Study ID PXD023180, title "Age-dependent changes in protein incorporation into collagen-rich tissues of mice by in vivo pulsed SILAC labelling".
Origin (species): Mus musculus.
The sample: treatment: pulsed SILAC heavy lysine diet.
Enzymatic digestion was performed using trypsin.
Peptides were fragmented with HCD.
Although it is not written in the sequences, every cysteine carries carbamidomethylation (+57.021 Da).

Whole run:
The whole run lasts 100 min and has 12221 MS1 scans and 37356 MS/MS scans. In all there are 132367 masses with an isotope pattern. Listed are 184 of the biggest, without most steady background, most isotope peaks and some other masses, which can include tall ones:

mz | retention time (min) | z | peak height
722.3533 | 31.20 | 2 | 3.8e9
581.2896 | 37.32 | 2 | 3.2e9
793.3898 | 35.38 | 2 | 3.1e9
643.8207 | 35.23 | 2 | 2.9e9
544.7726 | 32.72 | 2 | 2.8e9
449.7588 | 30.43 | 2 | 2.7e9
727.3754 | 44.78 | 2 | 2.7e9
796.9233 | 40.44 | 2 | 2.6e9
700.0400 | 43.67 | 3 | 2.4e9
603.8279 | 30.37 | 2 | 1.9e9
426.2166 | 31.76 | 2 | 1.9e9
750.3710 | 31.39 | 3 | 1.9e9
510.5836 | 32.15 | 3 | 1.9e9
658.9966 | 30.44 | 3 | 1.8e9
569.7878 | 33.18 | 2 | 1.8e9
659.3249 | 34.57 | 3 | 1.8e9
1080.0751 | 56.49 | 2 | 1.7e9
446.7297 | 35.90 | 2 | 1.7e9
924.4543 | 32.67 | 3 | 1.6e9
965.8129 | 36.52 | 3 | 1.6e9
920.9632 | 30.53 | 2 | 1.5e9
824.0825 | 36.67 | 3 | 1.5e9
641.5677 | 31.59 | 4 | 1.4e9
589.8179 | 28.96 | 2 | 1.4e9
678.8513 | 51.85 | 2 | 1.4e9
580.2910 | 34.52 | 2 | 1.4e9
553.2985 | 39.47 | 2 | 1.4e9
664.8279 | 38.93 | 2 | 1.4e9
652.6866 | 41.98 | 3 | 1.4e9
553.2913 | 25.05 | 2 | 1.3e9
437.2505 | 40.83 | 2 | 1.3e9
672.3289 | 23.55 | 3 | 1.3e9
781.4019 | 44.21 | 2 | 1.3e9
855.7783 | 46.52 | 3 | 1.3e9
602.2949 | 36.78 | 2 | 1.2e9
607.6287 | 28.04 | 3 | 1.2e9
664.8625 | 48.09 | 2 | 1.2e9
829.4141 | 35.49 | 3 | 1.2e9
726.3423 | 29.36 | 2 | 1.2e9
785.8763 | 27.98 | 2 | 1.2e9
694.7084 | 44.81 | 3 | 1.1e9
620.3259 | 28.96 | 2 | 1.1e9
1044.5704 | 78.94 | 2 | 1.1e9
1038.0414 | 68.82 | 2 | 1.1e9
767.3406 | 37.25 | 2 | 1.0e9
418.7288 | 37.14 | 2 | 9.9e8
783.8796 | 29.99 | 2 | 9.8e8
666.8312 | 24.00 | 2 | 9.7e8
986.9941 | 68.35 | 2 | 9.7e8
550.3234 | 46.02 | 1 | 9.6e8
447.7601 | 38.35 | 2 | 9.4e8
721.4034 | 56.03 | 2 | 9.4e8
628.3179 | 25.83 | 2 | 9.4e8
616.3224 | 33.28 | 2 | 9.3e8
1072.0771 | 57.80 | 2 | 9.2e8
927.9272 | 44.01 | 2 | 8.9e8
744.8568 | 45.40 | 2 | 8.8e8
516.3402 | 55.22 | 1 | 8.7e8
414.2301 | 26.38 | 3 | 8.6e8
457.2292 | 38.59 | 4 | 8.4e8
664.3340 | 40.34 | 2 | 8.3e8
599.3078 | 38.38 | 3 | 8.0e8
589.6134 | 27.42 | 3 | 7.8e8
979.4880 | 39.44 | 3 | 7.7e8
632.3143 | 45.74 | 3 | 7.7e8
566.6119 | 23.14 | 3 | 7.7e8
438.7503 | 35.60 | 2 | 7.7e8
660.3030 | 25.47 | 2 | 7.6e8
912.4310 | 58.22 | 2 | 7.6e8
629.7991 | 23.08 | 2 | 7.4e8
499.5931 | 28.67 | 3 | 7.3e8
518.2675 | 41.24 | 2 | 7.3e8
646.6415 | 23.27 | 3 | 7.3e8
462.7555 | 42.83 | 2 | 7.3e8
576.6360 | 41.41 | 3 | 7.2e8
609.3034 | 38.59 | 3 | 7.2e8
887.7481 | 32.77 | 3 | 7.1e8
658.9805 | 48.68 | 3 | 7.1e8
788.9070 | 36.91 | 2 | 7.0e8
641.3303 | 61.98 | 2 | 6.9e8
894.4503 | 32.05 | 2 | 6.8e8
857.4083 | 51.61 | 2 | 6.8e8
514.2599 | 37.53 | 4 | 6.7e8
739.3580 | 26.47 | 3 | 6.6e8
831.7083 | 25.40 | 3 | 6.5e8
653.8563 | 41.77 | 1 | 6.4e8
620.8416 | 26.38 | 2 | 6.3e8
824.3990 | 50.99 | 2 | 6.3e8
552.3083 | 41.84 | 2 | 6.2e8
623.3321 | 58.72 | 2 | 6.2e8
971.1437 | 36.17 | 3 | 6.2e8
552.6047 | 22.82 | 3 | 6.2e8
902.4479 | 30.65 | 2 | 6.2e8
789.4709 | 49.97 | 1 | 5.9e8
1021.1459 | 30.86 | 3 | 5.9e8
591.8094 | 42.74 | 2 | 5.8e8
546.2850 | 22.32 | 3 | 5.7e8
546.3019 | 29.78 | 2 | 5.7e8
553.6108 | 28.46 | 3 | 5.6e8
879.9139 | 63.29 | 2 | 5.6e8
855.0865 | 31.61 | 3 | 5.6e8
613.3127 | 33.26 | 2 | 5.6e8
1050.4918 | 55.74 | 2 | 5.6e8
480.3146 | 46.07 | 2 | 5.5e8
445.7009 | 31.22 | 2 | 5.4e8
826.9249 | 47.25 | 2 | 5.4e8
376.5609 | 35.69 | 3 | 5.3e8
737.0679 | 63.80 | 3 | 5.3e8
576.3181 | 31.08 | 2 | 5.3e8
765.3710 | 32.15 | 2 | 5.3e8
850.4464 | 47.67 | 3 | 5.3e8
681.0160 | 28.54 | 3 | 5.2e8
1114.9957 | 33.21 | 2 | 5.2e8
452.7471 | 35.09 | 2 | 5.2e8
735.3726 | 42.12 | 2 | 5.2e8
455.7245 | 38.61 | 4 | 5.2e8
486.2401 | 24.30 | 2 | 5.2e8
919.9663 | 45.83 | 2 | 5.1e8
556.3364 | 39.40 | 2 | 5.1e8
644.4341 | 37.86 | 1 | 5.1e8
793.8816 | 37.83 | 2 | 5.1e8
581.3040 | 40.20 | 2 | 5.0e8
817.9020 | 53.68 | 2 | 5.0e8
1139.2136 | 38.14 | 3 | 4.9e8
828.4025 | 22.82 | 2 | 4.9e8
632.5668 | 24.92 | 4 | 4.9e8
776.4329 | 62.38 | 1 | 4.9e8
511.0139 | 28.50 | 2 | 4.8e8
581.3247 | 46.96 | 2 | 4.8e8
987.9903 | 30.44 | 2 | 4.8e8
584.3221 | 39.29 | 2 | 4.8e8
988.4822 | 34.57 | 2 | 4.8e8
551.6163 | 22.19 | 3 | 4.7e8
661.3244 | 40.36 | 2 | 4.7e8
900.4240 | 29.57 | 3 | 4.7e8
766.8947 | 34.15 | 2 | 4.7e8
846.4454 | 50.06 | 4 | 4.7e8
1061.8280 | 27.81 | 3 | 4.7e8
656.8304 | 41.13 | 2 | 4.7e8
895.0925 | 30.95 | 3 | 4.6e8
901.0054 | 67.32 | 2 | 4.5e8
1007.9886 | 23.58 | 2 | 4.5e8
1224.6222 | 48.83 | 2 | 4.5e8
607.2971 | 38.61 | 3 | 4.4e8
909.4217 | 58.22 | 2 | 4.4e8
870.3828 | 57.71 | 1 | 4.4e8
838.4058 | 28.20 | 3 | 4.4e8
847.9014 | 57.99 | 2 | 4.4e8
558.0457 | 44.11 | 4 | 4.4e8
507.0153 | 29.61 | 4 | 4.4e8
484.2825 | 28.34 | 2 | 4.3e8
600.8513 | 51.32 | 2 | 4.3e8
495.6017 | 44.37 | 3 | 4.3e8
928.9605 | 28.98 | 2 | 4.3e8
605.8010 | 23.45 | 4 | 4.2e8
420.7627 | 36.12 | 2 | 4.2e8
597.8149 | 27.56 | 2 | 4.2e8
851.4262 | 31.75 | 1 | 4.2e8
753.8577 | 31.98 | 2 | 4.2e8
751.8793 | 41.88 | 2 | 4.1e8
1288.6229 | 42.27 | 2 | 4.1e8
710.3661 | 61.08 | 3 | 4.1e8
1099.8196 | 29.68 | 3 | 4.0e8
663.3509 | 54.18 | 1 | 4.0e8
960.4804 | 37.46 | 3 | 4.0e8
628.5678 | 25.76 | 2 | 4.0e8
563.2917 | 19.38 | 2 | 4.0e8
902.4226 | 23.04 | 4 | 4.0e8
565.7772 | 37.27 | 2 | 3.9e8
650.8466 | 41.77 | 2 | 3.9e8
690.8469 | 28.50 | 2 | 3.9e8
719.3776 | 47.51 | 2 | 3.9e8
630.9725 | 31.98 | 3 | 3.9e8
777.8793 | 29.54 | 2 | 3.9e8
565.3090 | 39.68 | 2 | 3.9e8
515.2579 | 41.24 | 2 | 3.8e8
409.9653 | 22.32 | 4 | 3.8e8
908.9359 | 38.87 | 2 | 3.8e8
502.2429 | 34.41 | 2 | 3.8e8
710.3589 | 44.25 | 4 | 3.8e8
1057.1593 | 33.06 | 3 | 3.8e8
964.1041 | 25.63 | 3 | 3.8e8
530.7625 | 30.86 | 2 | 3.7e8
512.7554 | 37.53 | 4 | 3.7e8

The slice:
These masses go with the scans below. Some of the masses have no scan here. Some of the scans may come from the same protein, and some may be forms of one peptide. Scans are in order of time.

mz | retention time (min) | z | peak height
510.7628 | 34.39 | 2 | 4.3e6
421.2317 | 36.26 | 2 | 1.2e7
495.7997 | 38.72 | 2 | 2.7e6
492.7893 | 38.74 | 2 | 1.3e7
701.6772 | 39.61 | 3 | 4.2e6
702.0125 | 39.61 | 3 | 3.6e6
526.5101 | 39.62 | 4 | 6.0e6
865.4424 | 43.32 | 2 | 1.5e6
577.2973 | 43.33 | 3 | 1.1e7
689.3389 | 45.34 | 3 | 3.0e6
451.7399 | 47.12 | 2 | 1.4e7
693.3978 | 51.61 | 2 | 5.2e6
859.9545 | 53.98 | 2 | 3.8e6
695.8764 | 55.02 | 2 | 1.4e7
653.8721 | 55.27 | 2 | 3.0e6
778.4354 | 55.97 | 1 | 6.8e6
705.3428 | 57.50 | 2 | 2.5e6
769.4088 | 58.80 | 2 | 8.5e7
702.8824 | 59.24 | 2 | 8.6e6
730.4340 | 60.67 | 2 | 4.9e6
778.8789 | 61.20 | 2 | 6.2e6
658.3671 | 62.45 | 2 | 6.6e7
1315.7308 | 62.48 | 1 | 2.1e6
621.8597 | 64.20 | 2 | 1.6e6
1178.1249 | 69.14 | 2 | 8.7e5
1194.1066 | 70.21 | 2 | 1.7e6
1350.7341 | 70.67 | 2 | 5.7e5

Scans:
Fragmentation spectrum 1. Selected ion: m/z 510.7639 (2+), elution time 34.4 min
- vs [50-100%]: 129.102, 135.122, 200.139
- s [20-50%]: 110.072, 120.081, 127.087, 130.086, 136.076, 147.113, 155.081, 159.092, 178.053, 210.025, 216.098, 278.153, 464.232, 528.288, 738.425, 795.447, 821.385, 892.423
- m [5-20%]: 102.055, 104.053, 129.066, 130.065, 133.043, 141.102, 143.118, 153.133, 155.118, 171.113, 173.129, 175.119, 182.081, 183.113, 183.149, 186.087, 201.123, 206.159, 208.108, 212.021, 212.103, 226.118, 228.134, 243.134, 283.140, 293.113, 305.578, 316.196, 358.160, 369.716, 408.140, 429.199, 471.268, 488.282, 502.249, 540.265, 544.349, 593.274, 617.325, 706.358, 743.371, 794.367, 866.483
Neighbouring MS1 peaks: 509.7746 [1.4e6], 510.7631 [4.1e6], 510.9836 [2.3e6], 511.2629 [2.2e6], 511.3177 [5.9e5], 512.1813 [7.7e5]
Explained peaks:
102.055	imm(E)
104.053	imm(M)
129.102	y1-18
130.086	y1-17
147.113	y1
159.092	imm(W)
183.113	b2-17
200.139	b2
278.153	y2
358.160	int DLE
429.199	b7-17^2+
464.232	y3
502.249	prec-17^2+
540.265	b5-17
593.274	y4
706.358	y5
743.371	b6
821.385	y6
892.423	y7
Possible identities:
1) KADLEWMK (prob. 99%)

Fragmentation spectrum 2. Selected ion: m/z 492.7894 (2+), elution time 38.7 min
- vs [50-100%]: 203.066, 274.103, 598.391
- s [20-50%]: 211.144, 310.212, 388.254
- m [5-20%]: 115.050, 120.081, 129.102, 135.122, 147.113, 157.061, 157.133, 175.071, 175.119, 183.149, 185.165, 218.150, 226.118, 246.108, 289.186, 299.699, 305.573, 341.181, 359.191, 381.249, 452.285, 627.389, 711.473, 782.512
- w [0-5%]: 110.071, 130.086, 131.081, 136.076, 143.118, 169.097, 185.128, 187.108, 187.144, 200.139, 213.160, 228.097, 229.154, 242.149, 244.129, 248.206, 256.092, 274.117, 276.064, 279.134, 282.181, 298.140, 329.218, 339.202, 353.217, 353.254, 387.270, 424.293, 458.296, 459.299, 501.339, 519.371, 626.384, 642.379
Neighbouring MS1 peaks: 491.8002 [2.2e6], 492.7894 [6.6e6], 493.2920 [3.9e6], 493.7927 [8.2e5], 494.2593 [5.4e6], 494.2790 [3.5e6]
Explained peaks:
129.102	y1-18
130.086	y1-17
147.113	y1
157.133	int AI-28
175.071	a2
183.149	int IP-28
185.128	int AI
185.165	int IV-28
200.139	y2-18
203.066	b2
211.144	int IP
213.160	int IV
218.150	y2
242.149	int VAA
246.108	a3
256.092	b3-18
274.103	b3
282.181	int AIP
289.186	y3
299.699	y6^2+
310.212	int PIV
381.249	int PIVA
388.254	y4
452.285	int PIVAA
501.339	y5
598.391	y6
711.473	y7
782.512	y8
Possible identities:
1) SDAIPIVAAK (prob. 99%)

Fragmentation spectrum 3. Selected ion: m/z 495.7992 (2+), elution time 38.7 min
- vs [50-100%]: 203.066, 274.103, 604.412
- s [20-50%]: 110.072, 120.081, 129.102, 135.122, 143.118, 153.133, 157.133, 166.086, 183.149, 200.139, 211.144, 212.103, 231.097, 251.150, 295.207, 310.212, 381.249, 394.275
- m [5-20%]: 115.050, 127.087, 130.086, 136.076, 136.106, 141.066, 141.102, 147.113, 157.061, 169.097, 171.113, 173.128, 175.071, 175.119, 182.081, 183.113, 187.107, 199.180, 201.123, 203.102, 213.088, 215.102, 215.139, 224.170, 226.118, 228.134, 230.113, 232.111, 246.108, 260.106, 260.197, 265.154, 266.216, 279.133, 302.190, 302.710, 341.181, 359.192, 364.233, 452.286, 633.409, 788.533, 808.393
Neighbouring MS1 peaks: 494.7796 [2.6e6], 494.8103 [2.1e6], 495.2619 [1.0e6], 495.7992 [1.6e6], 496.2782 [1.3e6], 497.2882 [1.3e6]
Relative to scan 2, the neutral mass is about 6.02 Da heavier. Recurring here: scan 2's b2 and b3. Shifted by that mass: scan 2's y1 to 153.133, y2 to 224.170, y3 to 295.207, y4 to 394.275, y6 to 604.412.
Explained peaks:
135.122	y1-18
136.106	y1-17
153.133	y1
175.071	a2
203.066	b2
224.170	y2
246.108	a3
274.103	b3
295.207	y3
302.710	y6^2+
310.212	int PIV
381.249	int PIVA
394.275	y4
452.286	y9^2+
604.412	y6
788.533	y8
Possible identities:
1) SDAIPIVAAK(+6.02) (prob. 99%)

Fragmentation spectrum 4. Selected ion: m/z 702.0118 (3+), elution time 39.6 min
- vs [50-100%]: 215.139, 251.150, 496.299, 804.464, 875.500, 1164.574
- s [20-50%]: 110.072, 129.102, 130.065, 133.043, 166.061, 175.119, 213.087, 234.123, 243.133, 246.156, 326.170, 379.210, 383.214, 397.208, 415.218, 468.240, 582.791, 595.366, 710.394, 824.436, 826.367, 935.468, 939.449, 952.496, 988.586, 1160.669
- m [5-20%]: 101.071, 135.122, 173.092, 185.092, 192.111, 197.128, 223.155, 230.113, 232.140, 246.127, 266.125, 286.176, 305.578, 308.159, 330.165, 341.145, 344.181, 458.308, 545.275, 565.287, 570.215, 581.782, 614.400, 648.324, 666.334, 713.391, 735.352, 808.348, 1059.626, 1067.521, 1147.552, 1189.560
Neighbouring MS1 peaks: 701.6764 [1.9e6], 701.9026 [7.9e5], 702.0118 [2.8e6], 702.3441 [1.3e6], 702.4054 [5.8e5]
Explained peaks:
101.071	imm(Q)
110.072	imm(H)
133.043	imm(C(cam))
175.119	y1
192.111	y3^2+
223.155	a2
246.156	y2
251.150	b2
326.170	int LPD
341.145	int PDQ
383.214	y3
468.240	y8-17^2+
496.299	y4
570.215	int PDQND
582.791	y10^2+
595.366	y5
710.394	y6
824.436	y7
935.468	y8-17
952.496	y8
1067.521	y9
1147.552	y10-17
1164.574	y10
Possible identities:
1) LHEWTCLPDQNDVIHAR (prob. 90%)

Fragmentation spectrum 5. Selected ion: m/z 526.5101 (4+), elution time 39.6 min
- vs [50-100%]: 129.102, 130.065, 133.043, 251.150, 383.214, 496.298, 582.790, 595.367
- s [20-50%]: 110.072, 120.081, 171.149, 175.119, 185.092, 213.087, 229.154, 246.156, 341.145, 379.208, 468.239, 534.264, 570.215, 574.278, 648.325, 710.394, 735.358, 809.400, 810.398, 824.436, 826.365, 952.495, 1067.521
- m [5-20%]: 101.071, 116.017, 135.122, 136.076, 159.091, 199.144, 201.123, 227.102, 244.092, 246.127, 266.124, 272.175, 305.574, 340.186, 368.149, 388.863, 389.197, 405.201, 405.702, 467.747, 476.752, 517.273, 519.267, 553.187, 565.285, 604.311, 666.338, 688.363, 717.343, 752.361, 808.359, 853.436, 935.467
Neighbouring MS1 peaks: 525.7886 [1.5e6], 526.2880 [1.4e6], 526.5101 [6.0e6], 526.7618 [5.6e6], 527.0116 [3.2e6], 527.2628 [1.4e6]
Explained peaks:
101.071	imm(Q)
110.072	imm(H)
133.043	imm(C(cam))
159.091	imm(W)
175.119	y1
185.092	int PD-28
213.087	int PD
244.092	int DQ
246.156	y2
251.150	b2
266.124	int HQ
341.145	int PDQ
379.208	b3
383.214	y3
388.863	y10^3+
389.197	y10^3+ iso1
467.747	y8-18^2+
468.239	y8-17^2+
476.752	y8^2+
496.298	y4
534.264	y9^2+
565.285	b4
570.215	int PDQND
574.278	y10-17^2+
582.790	y10^2+
595.367	y5
648.325	b5-18
666.338	b5
710.394	y6
808.359	b6-18
824.436	y7
826.365	b6
935.467	y8-17
952.495	y8
1067.521	y9
Possible identities:
1) LHQWTCLPDQNDVIHAR (prob. 99%)

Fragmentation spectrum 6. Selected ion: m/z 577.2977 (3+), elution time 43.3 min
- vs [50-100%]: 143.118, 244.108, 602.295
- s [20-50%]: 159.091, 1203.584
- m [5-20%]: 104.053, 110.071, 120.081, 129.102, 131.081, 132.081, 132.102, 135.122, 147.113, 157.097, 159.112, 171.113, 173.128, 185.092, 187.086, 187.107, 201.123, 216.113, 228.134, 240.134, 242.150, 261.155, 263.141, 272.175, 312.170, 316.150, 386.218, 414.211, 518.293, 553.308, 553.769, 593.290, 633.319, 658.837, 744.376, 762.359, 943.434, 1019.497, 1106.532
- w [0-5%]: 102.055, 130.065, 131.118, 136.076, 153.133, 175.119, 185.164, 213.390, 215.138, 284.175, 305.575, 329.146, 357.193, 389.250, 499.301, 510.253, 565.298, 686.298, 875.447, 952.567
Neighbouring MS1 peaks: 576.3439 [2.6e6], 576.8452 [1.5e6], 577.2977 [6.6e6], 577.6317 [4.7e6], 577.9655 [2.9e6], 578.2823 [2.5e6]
Explained peaks:
102.055	imm(E)
129.102	y1-18
131.081	y2^2+
143.118	a2
147.113	y1
157.097	int PS-28
159.091	imm(W)
171.113	b2
173.128	int SL-28
185.092	int PS
201.123	int SL
216.113	int GW-28
228.134	b3
244.108	int GW
261.155	y2
329.146	int PSGS
357.193	int IGW
386.218	a4
389.250	y3
414.211	b4
510.253	y9^2+
518.293	y4
553.769	y10^2+
593.290	y11-18^2+
602.295	y11^2+
633.319	y5
658.837	y12^2+
762.359	y6
875.447	y7
1019.497	y9
1106.532	y10
1203.584	y11
Possible identities:
1) GIGWIPSGSLEDEKNK (prob. 99%)

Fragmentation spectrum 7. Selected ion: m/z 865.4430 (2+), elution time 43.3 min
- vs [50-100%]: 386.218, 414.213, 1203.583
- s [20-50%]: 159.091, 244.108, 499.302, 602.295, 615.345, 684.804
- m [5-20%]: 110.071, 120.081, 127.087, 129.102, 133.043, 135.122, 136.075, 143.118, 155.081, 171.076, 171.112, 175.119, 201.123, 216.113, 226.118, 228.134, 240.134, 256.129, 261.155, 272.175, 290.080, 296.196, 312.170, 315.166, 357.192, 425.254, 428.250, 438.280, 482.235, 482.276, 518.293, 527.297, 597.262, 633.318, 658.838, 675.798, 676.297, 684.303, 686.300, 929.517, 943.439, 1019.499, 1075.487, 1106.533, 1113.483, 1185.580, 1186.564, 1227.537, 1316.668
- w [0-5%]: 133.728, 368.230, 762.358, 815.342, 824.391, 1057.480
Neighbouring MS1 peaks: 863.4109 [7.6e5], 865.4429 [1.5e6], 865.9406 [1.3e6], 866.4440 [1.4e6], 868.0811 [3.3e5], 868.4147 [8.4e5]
Same neutral mass as scan 6, at another charge and at about the same time. The peaks in common include that scan's y4, y5, y6, y9, y10, y11, y11^2+ and y12^2+.
Explained peaks:
129.102	y1-18
143.118	a2
159.091	imm(W)
171.112	b2
201.123	int SL
216.113	int GW-28
228.134	b3
244.108	int GW
261.155	y2
357.192	int IGW
386.218	a4
414.213	b4
499.302	a5
518.293	y4
527.297	b5
602.295	y11^2+
633.318	y5
658.838	y12^2+
762.358	y6
1019.499	y9
1106.533	y10
1185.580	y11-18
1186.564	y11-17
1203.583	y11
1316.668	y12
Possible identities:
1) GIGWIPSGSLEDEKNK (prob. 99%)

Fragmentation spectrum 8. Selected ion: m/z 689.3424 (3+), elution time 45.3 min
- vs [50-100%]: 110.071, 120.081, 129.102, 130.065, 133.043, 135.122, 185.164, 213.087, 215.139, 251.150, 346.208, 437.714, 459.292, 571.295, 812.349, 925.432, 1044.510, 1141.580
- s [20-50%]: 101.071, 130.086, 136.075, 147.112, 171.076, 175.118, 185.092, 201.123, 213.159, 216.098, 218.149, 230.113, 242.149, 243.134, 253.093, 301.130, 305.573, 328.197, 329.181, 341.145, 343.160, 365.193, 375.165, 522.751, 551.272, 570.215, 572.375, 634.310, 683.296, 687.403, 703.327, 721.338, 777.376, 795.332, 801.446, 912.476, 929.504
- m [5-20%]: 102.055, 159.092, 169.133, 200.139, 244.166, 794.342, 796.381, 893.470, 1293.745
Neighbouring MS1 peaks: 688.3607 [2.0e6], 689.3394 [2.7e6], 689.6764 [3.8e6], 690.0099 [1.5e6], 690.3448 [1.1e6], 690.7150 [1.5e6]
Explained peaks:
101.071	imm(Q)
110.071	imm(H)
129.102	y1-18
130.086	y1-17
133.043	imm(C(cam))
147.112	y1
159.092	imm(W)
185.092	int PD-28
200.139	y2-18
201.123	y2-17
213.087	int PD
218.149	y2
242.149	int IQ
251.150	b2
301.130	int NW
328.197	y3-18
329.181	y3-17
341.145	int PDQ
343.160	int NDI
346.208	y3
365.193	b3
459.292	y4
551.272	b4
570.215	int PDQND
571.295	y10^2+
572.375	y5
634.310	b5-18
683.296	int PDQNDI
687.403	y6
794.342	b6-18
801.446	y7
812.349	b6
912.476	y8-17
925.432	b7
929.504	y8
1141.580	y10
Possible identities:
1) LHNWTCLPDQNDIIQAK (prob. 99%)

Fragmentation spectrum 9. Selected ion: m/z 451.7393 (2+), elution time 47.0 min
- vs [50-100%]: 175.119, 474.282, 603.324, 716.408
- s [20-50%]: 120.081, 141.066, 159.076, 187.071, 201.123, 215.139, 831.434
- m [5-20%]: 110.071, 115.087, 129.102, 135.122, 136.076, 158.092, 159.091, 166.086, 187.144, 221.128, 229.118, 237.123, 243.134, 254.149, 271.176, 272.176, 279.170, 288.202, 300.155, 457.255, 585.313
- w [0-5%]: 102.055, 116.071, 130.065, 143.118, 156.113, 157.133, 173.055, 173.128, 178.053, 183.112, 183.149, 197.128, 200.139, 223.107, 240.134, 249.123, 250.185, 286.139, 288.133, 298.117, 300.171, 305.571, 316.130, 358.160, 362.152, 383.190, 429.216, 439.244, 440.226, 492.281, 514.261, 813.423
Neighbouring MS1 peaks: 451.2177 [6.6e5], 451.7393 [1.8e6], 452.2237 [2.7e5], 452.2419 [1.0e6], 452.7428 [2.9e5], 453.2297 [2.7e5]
Explained peaks:
102.055	imm(E)
158.092	y1-17
159.076	a2
159.091	imm(W)
175.119	y1
187.071	b2
201.123	int DL-28
215.139	int LE-28
229.118	int DL
243.134	int LE
271.176	y2-17
272.176	int WL-28
288.133	int EW-28
288.202	y2
298.117	int EW-18
300.155	b3
300.171	int WL
316.130	int EW
358.160	int DLE
429.216	int LEW
457.255	y3-17
474.282	y3
585.313	y4-18
603.324	y4
716.408	y5
813.423	y6-18
831.434	y6
Possible identities:
1) ADLEWLR (prob. 99%)

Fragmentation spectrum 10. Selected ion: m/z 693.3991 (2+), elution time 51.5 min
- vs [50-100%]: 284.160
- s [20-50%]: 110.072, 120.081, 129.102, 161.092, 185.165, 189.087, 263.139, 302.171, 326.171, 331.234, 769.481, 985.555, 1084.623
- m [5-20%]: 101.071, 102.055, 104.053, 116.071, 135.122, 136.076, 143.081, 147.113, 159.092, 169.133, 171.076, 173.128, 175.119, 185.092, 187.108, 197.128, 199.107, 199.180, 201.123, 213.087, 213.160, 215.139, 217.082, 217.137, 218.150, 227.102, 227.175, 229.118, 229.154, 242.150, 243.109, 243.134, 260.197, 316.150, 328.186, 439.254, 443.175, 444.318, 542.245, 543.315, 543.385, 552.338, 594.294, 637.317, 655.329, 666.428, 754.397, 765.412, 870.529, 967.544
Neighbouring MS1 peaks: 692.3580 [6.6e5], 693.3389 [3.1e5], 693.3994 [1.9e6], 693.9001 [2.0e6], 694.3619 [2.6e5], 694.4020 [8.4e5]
Explained peaks:
102.055	imm(E)
129.102	y1-18
147.113	y1
161.092	a2
171.076	b2-18
185.165	int IV-28
189.087	b2
199.107	int TP
199.180	int IL-28
201.123	y2-17
213.160	int IV
217.082	int DT
218.150	y2
227.102	int PE
227.175	int IL
229.118	int EV
284.160	b3-18
302.171	b3
316.150	int VDT
326.171	int PEV
328.186	int IVD
331.234	y3
439.254	int PEVI
443.175	int DTPE
444.318	y4
543.385	y5
552.338	int PEVIL
769.481	y7
870.529	y8
967.544	y9-18
985.555	y9
1084.623	y10
Possible identities:
1) TSIVDTPEVILAK (prob. 99%)

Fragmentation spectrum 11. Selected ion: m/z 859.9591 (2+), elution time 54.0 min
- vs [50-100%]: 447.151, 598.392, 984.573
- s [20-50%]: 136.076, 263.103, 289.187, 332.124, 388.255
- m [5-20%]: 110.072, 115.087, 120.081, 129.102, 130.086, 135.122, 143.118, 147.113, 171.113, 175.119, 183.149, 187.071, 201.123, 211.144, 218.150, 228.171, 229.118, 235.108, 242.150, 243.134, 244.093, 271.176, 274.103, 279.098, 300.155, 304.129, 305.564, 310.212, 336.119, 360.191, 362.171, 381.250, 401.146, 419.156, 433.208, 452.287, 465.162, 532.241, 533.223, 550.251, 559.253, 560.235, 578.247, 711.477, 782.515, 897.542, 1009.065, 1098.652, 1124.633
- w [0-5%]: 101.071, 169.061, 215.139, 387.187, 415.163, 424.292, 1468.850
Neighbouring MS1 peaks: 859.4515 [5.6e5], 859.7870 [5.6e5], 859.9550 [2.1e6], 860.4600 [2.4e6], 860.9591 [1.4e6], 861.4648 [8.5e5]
Explained peaks:
129.102	y1-18
130.086	y1-17
136.076	imm(Y)
143.118	int VA-28
147.113	y1
169.061	b2-18
171.113	int VA
183.149	int IP-28
187.071	b2
201.123	y2-17
211.144	int IP
218.150	y2
229.118	int DL
242.150	int VAA
271.176	y3-18
274.103	int SDA
279.098	int YD
289.187	y3
300.155	int DAI
310.212	int PIV
332.124	b3-18
336.119	int GYD
381.250	int PIVA
387.187	int SDAI
388.255	y4
447.151	b4-18
452.287	int PIVAA
465.162	b4
550.251	a5
560.235	b5-18
578.247	b5
598.392	y6
711.477	y7
782.515	y8
897.542	y9
984.573	y10
Possible identities:
1) EGYDLRSDAIPIVAAK as its M+1 isotope (prob. 99%)

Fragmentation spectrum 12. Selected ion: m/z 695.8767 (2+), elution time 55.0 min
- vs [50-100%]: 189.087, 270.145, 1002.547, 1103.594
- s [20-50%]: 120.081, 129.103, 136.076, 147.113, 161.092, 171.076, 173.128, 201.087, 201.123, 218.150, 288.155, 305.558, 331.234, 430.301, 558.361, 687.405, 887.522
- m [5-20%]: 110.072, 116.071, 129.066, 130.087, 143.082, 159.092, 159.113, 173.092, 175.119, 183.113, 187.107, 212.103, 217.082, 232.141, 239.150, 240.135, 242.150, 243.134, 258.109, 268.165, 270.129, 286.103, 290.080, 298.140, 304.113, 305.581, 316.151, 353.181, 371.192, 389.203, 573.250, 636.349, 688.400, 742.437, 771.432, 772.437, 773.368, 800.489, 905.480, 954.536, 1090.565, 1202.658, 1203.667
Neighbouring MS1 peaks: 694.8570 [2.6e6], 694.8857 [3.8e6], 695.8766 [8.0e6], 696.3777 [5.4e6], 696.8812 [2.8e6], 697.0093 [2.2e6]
Explained peaks:
129.103	y1-18
130.087	y1-17
147.113	y1
159.113	int SV-28
161.092	a2
171.076	b2-18
187.107	int SV
189.087	b2
201.123	y2-17
217.082	int TD
218.150	y2
243.134	int LE
258.109	int EQ
270.145	b3-18
286.103	int TDS-18
288.155	b3
298.140	int VTD-18
304.113	int TDS
316.151	int VTD
331.234	y3
371.192	b4-18
389.203	b4
430.301	y4
558.361	y5
573.250	b6-18
636.349	y12-18^2+
687.405	y6
800.489	y7
887.522	y8
1002.547	y9
1103.594	y10
1202.658	y11
1203.667	y11 iso1
Possible identities:
1) TSVTDSLEQVLAK (prob. 99%)

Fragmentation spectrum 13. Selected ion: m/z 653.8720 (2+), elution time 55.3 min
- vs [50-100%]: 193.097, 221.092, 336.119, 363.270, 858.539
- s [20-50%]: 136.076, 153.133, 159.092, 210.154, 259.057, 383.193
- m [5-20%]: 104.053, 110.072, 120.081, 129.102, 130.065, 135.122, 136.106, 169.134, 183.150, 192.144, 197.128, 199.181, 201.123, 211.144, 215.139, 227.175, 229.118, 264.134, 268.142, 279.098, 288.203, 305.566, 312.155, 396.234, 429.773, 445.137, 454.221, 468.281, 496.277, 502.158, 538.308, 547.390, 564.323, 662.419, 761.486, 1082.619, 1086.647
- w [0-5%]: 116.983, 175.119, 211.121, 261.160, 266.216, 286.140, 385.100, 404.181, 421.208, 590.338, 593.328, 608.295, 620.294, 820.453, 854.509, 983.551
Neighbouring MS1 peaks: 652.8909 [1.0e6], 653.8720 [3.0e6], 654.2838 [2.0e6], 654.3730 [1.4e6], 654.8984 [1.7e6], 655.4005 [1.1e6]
Explained peaks:
135.122	y1-18
136.076	imm(Y)
136.106	y1-17
153.133	y1
169.134	int PV-28
183.150	int LP-28
193.097	a2
197.128	int PV
201.123	int DL-28
211.144	int LP
221.092	b2
229.118	int DL
266.216	y2
279.098	int YD
286.140	int VDA
312.155	int PVD
336.119	b3
363.270	y3
383.193	int PVDA
429.773	y8^2+
496.277	int PVDAI
547.390	y5
593.328	int PVDAIP
662.419	y6
761.486	y7
858.539	y8
1086.647	y10
Possible identities:
1) GYDLPVDAIPIK(+6.02) (prob. 99%)

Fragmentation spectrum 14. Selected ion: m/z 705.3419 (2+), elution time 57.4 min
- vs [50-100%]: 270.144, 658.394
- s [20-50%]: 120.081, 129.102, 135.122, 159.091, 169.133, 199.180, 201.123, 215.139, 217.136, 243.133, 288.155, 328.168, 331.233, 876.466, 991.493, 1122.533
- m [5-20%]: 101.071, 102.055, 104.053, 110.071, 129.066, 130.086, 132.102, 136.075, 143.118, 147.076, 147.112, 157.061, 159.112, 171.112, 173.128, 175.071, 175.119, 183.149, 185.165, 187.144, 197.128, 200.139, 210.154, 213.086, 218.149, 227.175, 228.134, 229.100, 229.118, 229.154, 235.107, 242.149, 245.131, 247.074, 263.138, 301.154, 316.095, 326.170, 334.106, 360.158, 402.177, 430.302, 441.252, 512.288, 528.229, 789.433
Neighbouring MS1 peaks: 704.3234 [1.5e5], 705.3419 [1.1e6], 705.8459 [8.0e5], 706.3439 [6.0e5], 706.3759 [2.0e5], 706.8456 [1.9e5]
Explained peaks:
104.053	imm(M)
129.102	y1-18
130.086	y1-17
147.076	a2
147.112	y1
157.061	b2-18
175.071	b2
200.139	y2-18
201.123	y2-17
217.136	int LM-28
218.149	y2
229.100	int MP
245.131	int LM
247.074	int MD
270.144	b3-18
288.155	b3
316.095	int MDS-18
328.168	int PMV
331.233	y3
334.106	int MDS
360.158	int LMD
430.302	y4
441.252	int PMVL
512.288	int PMVLA
658.394	y6
789.433	y7
876.466	y8
991.493	y9
1122.533	y10
Possible identities:
1) SSLMDSMPMVLAK (prob. 99%)

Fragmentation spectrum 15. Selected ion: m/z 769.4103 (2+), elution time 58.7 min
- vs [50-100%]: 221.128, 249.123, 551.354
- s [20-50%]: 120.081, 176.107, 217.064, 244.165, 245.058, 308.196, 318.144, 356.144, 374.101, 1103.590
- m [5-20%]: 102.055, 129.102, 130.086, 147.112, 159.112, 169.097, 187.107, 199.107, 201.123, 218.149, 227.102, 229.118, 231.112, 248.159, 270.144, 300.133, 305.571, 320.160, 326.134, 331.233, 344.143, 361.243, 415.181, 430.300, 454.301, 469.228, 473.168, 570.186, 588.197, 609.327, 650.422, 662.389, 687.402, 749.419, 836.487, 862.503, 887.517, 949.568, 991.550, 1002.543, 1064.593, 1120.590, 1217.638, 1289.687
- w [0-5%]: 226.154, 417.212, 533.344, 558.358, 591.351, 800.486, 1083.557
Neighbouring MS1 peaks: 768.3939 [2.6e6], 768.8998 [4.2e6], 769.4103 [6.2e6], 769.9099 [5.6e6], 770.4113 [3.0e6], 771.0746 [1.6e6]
Against scan 12, the neutral mass is about 147.07 Da heavier. The peaks in common include scan 12's y3, y4, y5, y6, y7, y8, y9 and y10.
Explained peaks:
102.055	imm(E)
120.081	imm(F)
129.102	y1-18
130.086	y1-17
147.112	y1
201.123	y2-17
218.149	y2
221.128	a2
231.112	b2-18
249.123	b2
318.144	b3-18
331.233	y3
417.212	b4-18
430.300	y4
558.358	y5
687.402	y6
800.486	y7
887.517	y8
1002.543	y9
1103.590	y10
1289.687	y12
Possible identities:
1) FTSVTDSLEQVLAK (prob. 99%)

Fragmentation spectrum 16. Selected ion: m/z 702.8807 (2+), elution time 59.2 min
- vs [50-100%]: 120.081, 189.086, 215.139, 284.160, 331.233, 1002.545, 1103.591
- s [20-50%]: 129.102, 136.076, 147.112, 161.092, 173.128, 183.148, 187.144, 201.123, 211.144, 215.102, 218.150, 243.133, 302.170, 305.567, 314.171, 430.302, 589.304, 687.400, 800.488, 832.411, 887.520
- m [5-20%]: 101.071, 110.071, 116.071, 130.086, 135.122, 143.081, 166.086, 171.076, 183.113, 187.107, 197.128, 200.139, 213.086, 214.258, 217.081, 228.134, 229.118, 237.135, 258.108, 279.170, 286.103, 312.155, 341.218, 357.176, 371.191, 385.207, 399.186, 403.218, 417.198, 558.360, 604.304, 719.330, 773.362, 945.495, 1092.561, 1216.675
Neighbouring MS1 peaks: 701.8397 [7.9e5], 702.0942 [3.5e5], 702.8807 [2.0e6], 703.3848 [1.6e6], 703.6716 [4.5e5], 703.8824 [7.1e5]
Explained peaks:
101.071	imm(Q)
129.102	y1-18
130.086	y1-17
147.112	y1
161.092	a2
171.076	b2-18
187.144	int IT-28
189.086	b2
197.128	int IT-18
200.139	y2-18
201.123	y2-17
215.139	int IT
217.081	int TD
218.150	y2
228.134	int QV
243.133	int LE
258.108	int EQ
284.160	b3-18
302.170	b3
331.233	y3
341.218	int QVL
357.176	int EQV
371.191	int LEQ
385.207	b4-18
403.218	b4
417.198	int SITD
430.302	y4
558.360	y5
687.400	y6
800.488	y7
887.520	y8
1002.545	y9
1103.591	y10
1216.675	y11
Possible identities:
1) TSITDSLEQVLAK (prob. 99%)

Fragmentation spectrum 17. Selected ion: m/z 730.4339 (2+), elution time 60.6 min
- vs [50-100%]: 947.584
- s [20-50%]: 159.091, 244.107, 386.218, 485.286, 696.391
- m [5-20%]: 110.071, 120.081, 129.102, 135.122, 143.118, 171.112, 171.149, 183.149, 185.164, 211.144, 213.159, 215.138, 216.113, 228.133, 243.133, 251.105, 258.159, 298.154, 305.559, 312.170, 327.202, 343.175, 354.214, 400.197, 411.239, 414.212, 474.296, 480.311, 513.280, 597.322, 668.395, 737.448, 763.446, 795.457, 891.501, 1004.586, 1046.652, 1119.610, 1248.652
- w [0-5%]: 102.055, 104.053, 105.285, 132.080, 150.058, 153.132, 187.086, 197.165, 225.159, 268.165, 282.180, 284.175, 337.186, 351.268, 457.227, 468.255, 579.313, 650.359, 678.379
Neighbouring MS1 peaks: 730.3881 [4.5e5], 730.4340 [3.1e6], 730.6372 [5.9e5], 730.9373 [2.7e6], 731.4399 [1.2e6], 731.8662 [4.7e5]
Explained peaks:
102.055	imm(E)
135.122	y1-18
143.118	a2
153.132	y1
159.091	imm(W)
171.112	b2
228.133	b3
268.165	int PIG
343.175	int GWV
351.268	y3
386.218	a4
414.212	b4
474.296	y9^2+
480.311	y4
485.286	a5
513.280	b5
597.322	int PIGSLE
737.448	y7
947.584	y9
1046.652	y10
Possible identities:
1) GIGWVPIGSLEVVK(+6.02) (prob. 99%)

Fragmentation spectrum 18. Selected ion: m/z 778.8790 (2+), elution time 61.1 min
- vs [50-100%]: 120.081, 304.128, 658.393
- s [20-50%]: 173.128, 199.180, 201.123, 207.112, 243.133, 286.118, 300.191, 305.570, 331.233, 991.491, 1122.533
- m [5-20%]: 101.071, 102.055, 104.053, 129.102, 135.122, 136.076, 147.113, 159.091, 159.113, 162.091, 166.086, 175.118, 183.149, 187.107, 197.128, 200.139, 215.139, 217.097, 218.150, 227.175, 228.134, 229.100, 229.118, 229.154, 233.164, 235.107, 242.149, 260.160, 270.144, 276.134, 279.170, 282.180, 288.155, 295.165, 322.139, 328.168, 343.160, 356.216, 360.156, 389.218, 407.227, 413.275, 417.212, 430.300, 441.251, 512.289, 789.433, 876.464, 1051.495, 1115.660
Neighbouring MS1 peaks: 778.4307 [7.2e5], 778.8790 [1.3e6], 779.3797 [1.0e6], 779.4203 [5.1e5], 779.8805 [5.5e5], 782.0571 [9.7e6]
Compared with scan 14, the neutral mass is about 147.07 Da heavier. Shared peaks include scan 14's y2, y3, y4, y6, y7, y8, y9 and y10. Shifted by that mass: scan 14's b2 to 322.139 (b3 here).
Explained peaks:
104.053	imm(M)
120.081	imm(F)
129.102	y1-18
147.113	y1
200.139	y2-18
201.123	y2-17
207.112	a2
217.097	b2-18
218.150	y2
229.100	int MP
235.107	b2
270.144	int SSL-18
288.155	int SSL
304.128	b3-18
322.139	b3
328.168	int PMV
331.233	y3
360.156	int LMD
413.275	y4-17
417.212	b4-18
430.300	y4
441.251	int PMVL
512.289	int PMVLA
658.393	y6
789.433	y7
876.464	y8
991.491	y9
1122.533	y10
Possible identities:
1) FSSLMDSMPMVLAK (prob. 99%)

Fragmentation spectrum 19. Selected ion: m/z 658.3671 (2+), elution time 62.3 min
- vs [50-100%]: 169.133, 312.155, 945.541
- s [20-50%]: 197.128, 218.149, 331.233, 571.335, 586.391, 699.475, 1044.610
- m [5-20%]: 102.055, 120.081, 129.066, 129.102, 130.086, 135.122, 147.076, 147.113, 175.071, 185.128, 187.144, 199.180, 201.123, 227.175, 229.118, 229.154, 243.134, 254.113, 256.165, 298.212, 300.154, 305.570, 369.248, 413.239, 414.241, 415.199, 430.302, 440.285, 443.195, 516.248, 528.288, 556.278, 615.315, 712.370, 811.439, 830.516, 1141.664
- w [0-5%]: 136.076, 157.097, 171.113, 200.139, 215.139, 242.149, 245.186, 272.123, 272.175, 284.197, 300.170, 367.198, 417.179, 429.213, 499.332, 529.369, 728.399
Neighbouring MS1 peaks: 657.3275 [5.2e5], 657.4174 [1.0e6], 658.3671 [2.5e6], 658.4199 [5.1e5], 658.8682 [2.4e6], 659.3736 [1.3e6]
Explained peaks:
129.102	y1-18
130.086	y1-17
147.076	a2
147.113	y1
157.097	int GV
169.133	int PV-28
171.113	int LG
175.071	b2
185.128	int LA
197.128	int PV
200.139	y2-18
201.123	y2-17
218.149	y2
254.113	b3-18
256.165	int GVV
272.123	b3
284.197	int VLA
312.155	int PVD
331.233	y3
369.248	int LGVV
417.179	int DMLG
430.302	y4
443.195	int PVDM
529.369	y5
556.278	int PVDML
571.335	y11^2+
586.391	y6
699.475	y7
830.516	y8
945.541	y9
1044.610	y10
1141.664	y11
Possible identities:
1) SSPVDMLGVVLAK (prob. 99%)

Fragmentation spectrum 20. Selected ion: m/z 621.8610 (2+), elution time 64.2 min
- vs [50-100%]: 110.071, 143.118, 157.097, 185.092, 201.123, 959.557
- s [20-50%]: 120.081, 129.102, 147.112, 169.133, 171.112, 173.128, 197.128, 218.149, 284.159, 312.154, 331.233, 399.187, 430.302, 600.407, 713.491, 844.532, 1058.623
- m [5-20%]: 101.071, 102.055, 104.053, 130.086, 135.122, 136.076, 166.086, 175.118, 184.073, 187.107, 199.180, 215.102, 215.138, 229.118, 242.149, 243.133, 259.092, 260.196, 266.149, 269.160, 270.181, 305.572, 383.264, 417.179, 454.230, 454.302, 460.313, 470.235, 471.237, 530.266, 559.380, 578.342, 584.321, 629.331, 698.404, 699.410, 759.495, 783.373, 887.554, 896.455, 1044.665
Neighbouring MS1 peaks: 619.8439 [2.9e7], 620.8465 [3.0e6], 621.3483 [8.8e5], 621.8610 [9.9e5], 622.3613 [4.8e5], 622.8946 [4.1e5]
Explained peaks:
104.053	imm(M)
129.102	y1-18
130.086	y1-17
143.118	int LG-28
147.112	y1
157.097	a2
169.133	int PV-28
171.112	int LG
185.092	b2
187.107	int VD-28
197.128	int PV
201.123	y2-17
215.102	int VD
218.149	y2
266.149	b3-18
270.181	int GIV
284.159	b3
312.154	int PVD
331.233	y3
383.264	int LGIV
399.187	b4
417.179	int DMLG
430.302	y4
578.342	y11^2+
600.407	y6
713.491	y7
844.532	y8
959.557	y9
1058.623	y10
Possible identities:
1) SPVDMLGIVLAK (prob. 99%)

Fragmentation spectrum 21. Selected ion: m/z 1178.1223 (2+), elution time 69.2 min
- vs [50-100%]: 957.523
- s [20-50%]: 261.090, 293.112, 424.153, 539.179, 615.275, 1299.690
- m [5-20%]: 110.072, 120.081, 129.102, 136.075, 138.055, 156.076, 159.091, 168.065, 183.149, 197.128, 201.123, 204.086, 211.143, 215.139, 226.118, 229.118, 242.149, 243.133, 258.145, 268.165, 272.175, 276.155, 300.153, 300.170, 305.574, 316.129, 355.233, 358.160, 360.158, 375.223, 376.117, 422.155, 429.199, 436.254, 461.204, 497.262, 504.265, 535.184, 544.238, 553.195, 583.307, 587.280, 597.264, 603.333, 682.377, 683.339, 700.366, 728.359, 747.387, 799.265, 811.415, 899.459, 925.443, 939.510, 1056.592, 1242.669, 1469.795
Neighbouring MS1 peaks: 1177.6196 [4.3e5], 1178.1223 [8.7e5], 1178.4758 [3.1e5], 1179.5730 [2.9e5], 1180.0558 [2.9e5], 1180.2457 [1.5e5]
Explained peaks:
129.102	y1-18
159.091	imm(W)
183.149	int PI-28
197.128	int VP
201.123	int DL-28
211.143	int PI
215.139	int LE-28
229.118	int DL
243.133	int LE
258.145	y2-18
268.165	int PIG
272.175	int WL-28
276.155	y2
300.153	b3
300.170	int WL
316.129	int EW
358.160	int DLE
375.223	y3
429.199	b4
504.265	y4
544.238	int DLEW
583.307	int PIGSVE
587.280	a5
597.264	b5-18
603.333	y5
615.275	b5
700.366	a6
728.359	b6
747.387	y7
939.510	y9-18
957.523	y9
1056.592	y10
1242.669	y11
1299.690	y12
1469.795	y14
Possible identities:
1) ADLEWLRGIGWVPIGSVEVEK as its M+2 isotope (prob. 90%)

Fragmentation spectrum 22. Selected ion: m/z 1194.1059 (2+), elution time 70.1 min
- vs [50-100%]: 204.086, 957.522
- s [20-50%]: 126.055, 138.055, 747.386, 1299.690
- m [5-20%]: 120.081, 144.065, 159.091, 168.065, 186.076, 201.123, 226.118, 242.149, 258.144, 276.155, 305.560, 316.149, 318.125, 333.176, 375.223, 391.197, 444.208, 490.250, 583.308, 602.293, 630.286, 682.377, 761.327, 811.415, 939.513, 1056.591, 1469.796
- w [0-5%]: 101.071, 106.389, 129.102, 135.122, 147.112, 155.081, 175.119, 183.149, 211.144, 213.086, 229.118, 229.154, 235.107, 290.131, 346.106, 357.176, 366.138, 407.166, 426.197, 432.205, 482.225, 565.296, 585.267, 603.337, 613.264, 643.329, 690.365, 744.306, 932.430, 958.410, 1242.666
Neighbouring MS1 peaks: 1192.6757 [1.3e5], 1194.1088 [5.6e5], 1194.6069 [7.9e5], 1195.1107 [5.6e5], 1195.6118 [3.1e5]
Explained peaks:
101.071	imm(Q)
129.102	y1-18
147.112	y1
159.091	imm(W)
183.149	int PI-28
201.123	int SL
211.144	int PI
229.118	int DL
242.149	int LQ
258.144	y2-18
276.155	y2
290.131	int WM-28
316.149	b3
318.125	int WM
357.176	int DLQ
375.223	y3
426.197	b4-18
444.208	b4
490.250	y4
583.308	int PIGSLD
602.293	a5
603.337	y5
613.264	b5-17
630.286	b5
690.365	y6
744.306	b6-17
747.386	y7
761.327	b6
811.415	b14-18^2+
939.513	y9-18
957.522	y9
1056.591	y10
1242.666	y11
1299.690	y12
1469.796	y14
Possible identities:
1) SDLQWMRGIGWVPIGSLDVEK as its M+1 isotope (prob. 90%)

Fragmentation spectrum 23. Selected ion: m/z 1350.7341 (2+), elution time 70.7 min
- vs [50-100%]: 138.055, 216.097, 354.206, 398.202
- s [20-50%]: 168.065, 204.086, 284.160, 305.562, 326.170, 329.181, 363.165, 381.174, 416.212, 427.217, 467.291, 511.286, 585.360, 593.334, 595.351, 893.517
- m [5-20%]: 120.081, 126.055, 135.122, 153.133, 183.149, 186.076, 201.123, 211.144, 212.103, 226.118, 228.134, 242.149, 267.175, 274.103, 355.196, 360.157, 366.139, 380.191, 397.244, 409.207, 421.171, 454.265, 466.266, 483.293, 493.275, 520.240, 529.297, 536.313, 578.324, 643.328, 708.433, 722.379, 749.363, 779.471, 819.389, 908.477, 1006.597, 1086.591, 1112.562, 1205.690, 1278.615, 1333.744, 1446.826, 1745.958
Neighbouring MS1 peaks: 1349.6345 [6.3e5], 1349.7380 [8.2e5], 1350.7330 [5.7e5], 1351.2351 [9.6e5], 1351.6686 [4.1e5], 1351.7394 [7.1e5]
Explained peaks:
135.122	y1-18
153.133	y1
183.149	int LP-28
201.123	int IS
211.144	int LP
216.097	b2
228.134	int NI
242.149	int LQ
267.175	y2
326.170	int PLD
329.181	b3
354.206	y3
398.202	b4-18
416.212	b4
427.217	int PLDT
467.291	y4
511.286	b5-18
529.297	b5
578.324	y5-17
595.351	y5
708.433	y6
779.471	y7
893.517	y8
1006.597	y9
1086.591	y20^2+
1205.690	y11
1333.744	y12
1446.826	y13
1745.958	y16
Possible identities:
1) TNISLPLDTPAMLQAQINALQISNK(+6.02) (prob. 99%)

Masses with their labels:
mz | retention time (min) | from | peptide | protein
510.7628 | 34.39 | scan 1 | KADLEWMK | Neb
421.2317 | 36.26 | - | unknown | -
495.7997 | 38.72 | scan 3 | SDAIPIVAAK(+6.02) | Neb
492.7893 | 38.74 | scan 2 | SDAIPIVAAK | Neb
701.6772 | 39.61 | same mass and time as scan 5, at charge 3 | LHQWTCLPDQNDVIHAR | Neb
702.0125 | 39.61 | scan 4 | LHEWTCLPDQNDVIHAR | Neb
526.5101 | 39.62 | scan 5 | LHQWTCLPDQNDVIHAR | Neb
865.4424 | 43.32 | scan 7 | GIGWIPSGSLEDEKNK | Neb
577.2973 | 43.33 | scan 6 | GIGWIPSGSLEDEKNK | Neb
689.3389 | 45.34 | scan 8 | LHNWTCLPDQNDIIQAK | Neb
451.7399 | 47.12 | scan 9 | ADLEWLR | Neb
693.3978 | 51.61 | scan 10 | TSIVDTPEVILAK | Neb
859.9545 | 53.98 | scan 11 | EGYDLRSDAIPIVAAK as its M+1 isotope | Neb
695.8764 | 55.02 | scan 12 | TSVTDSLEQVLAK | Neb
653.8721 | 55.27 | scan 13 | GYDLPVDAIPIK(+6.02) | Neb
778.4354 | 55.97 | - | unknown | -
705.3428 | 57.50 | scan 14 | SSLMDSMPMVLAK | Neb
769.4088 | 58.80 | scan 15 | FTSVTDSLEQVLAK | Neb
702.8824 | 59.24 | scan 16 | TSITDSLEQVLAK | Neb
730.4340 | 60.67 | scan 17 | GIGWVPIGSLEVVK(+6.02) | Neb
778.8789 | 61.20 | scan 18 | FSSLMDSMPMVLAK | Neb
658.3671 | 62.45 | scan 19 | SSPVDMLGVVLAK | Neb
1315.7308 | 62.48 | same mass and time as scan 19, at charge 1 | SSPVDMLGVVLAK | Neb
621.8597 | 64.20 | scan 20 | SPVDMLGIVLAK | Neb
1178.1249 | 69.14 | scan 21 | ADLEWLRGIGWVPIGSVEVEK as its M+2 isotope | Neb
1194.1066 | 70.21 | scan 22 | SDLQWMRGIGWVPIGSLDVEK as its M+1 isotope | Neb
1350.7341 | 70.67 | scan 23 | TNISLPLDTPAMLQAQINALQISNK(+6.02) | Neb

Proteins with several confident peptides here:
- Scans 1, 2, 3, 4, 5, 6, 7, 8, 9, 10, 11, 12, 13, 14, 15, 16, 17, 18, 19, 20, 21, 22 and 23: 21 peptides of Nebulin (Neb, A0A571BF58). These scans cover residues 2521-2532, 2596-2608, 2623-2639, 2659-2674, 2694-2707, 2895-2915, 2937-2950, 3012-3021, 3109-3125, 3492-3507, 3569-3580, 3623-3644, 3667-3679, 3867-3887, 4081-4097, 4185-4209 and 4396-4408 of its 7523 residues.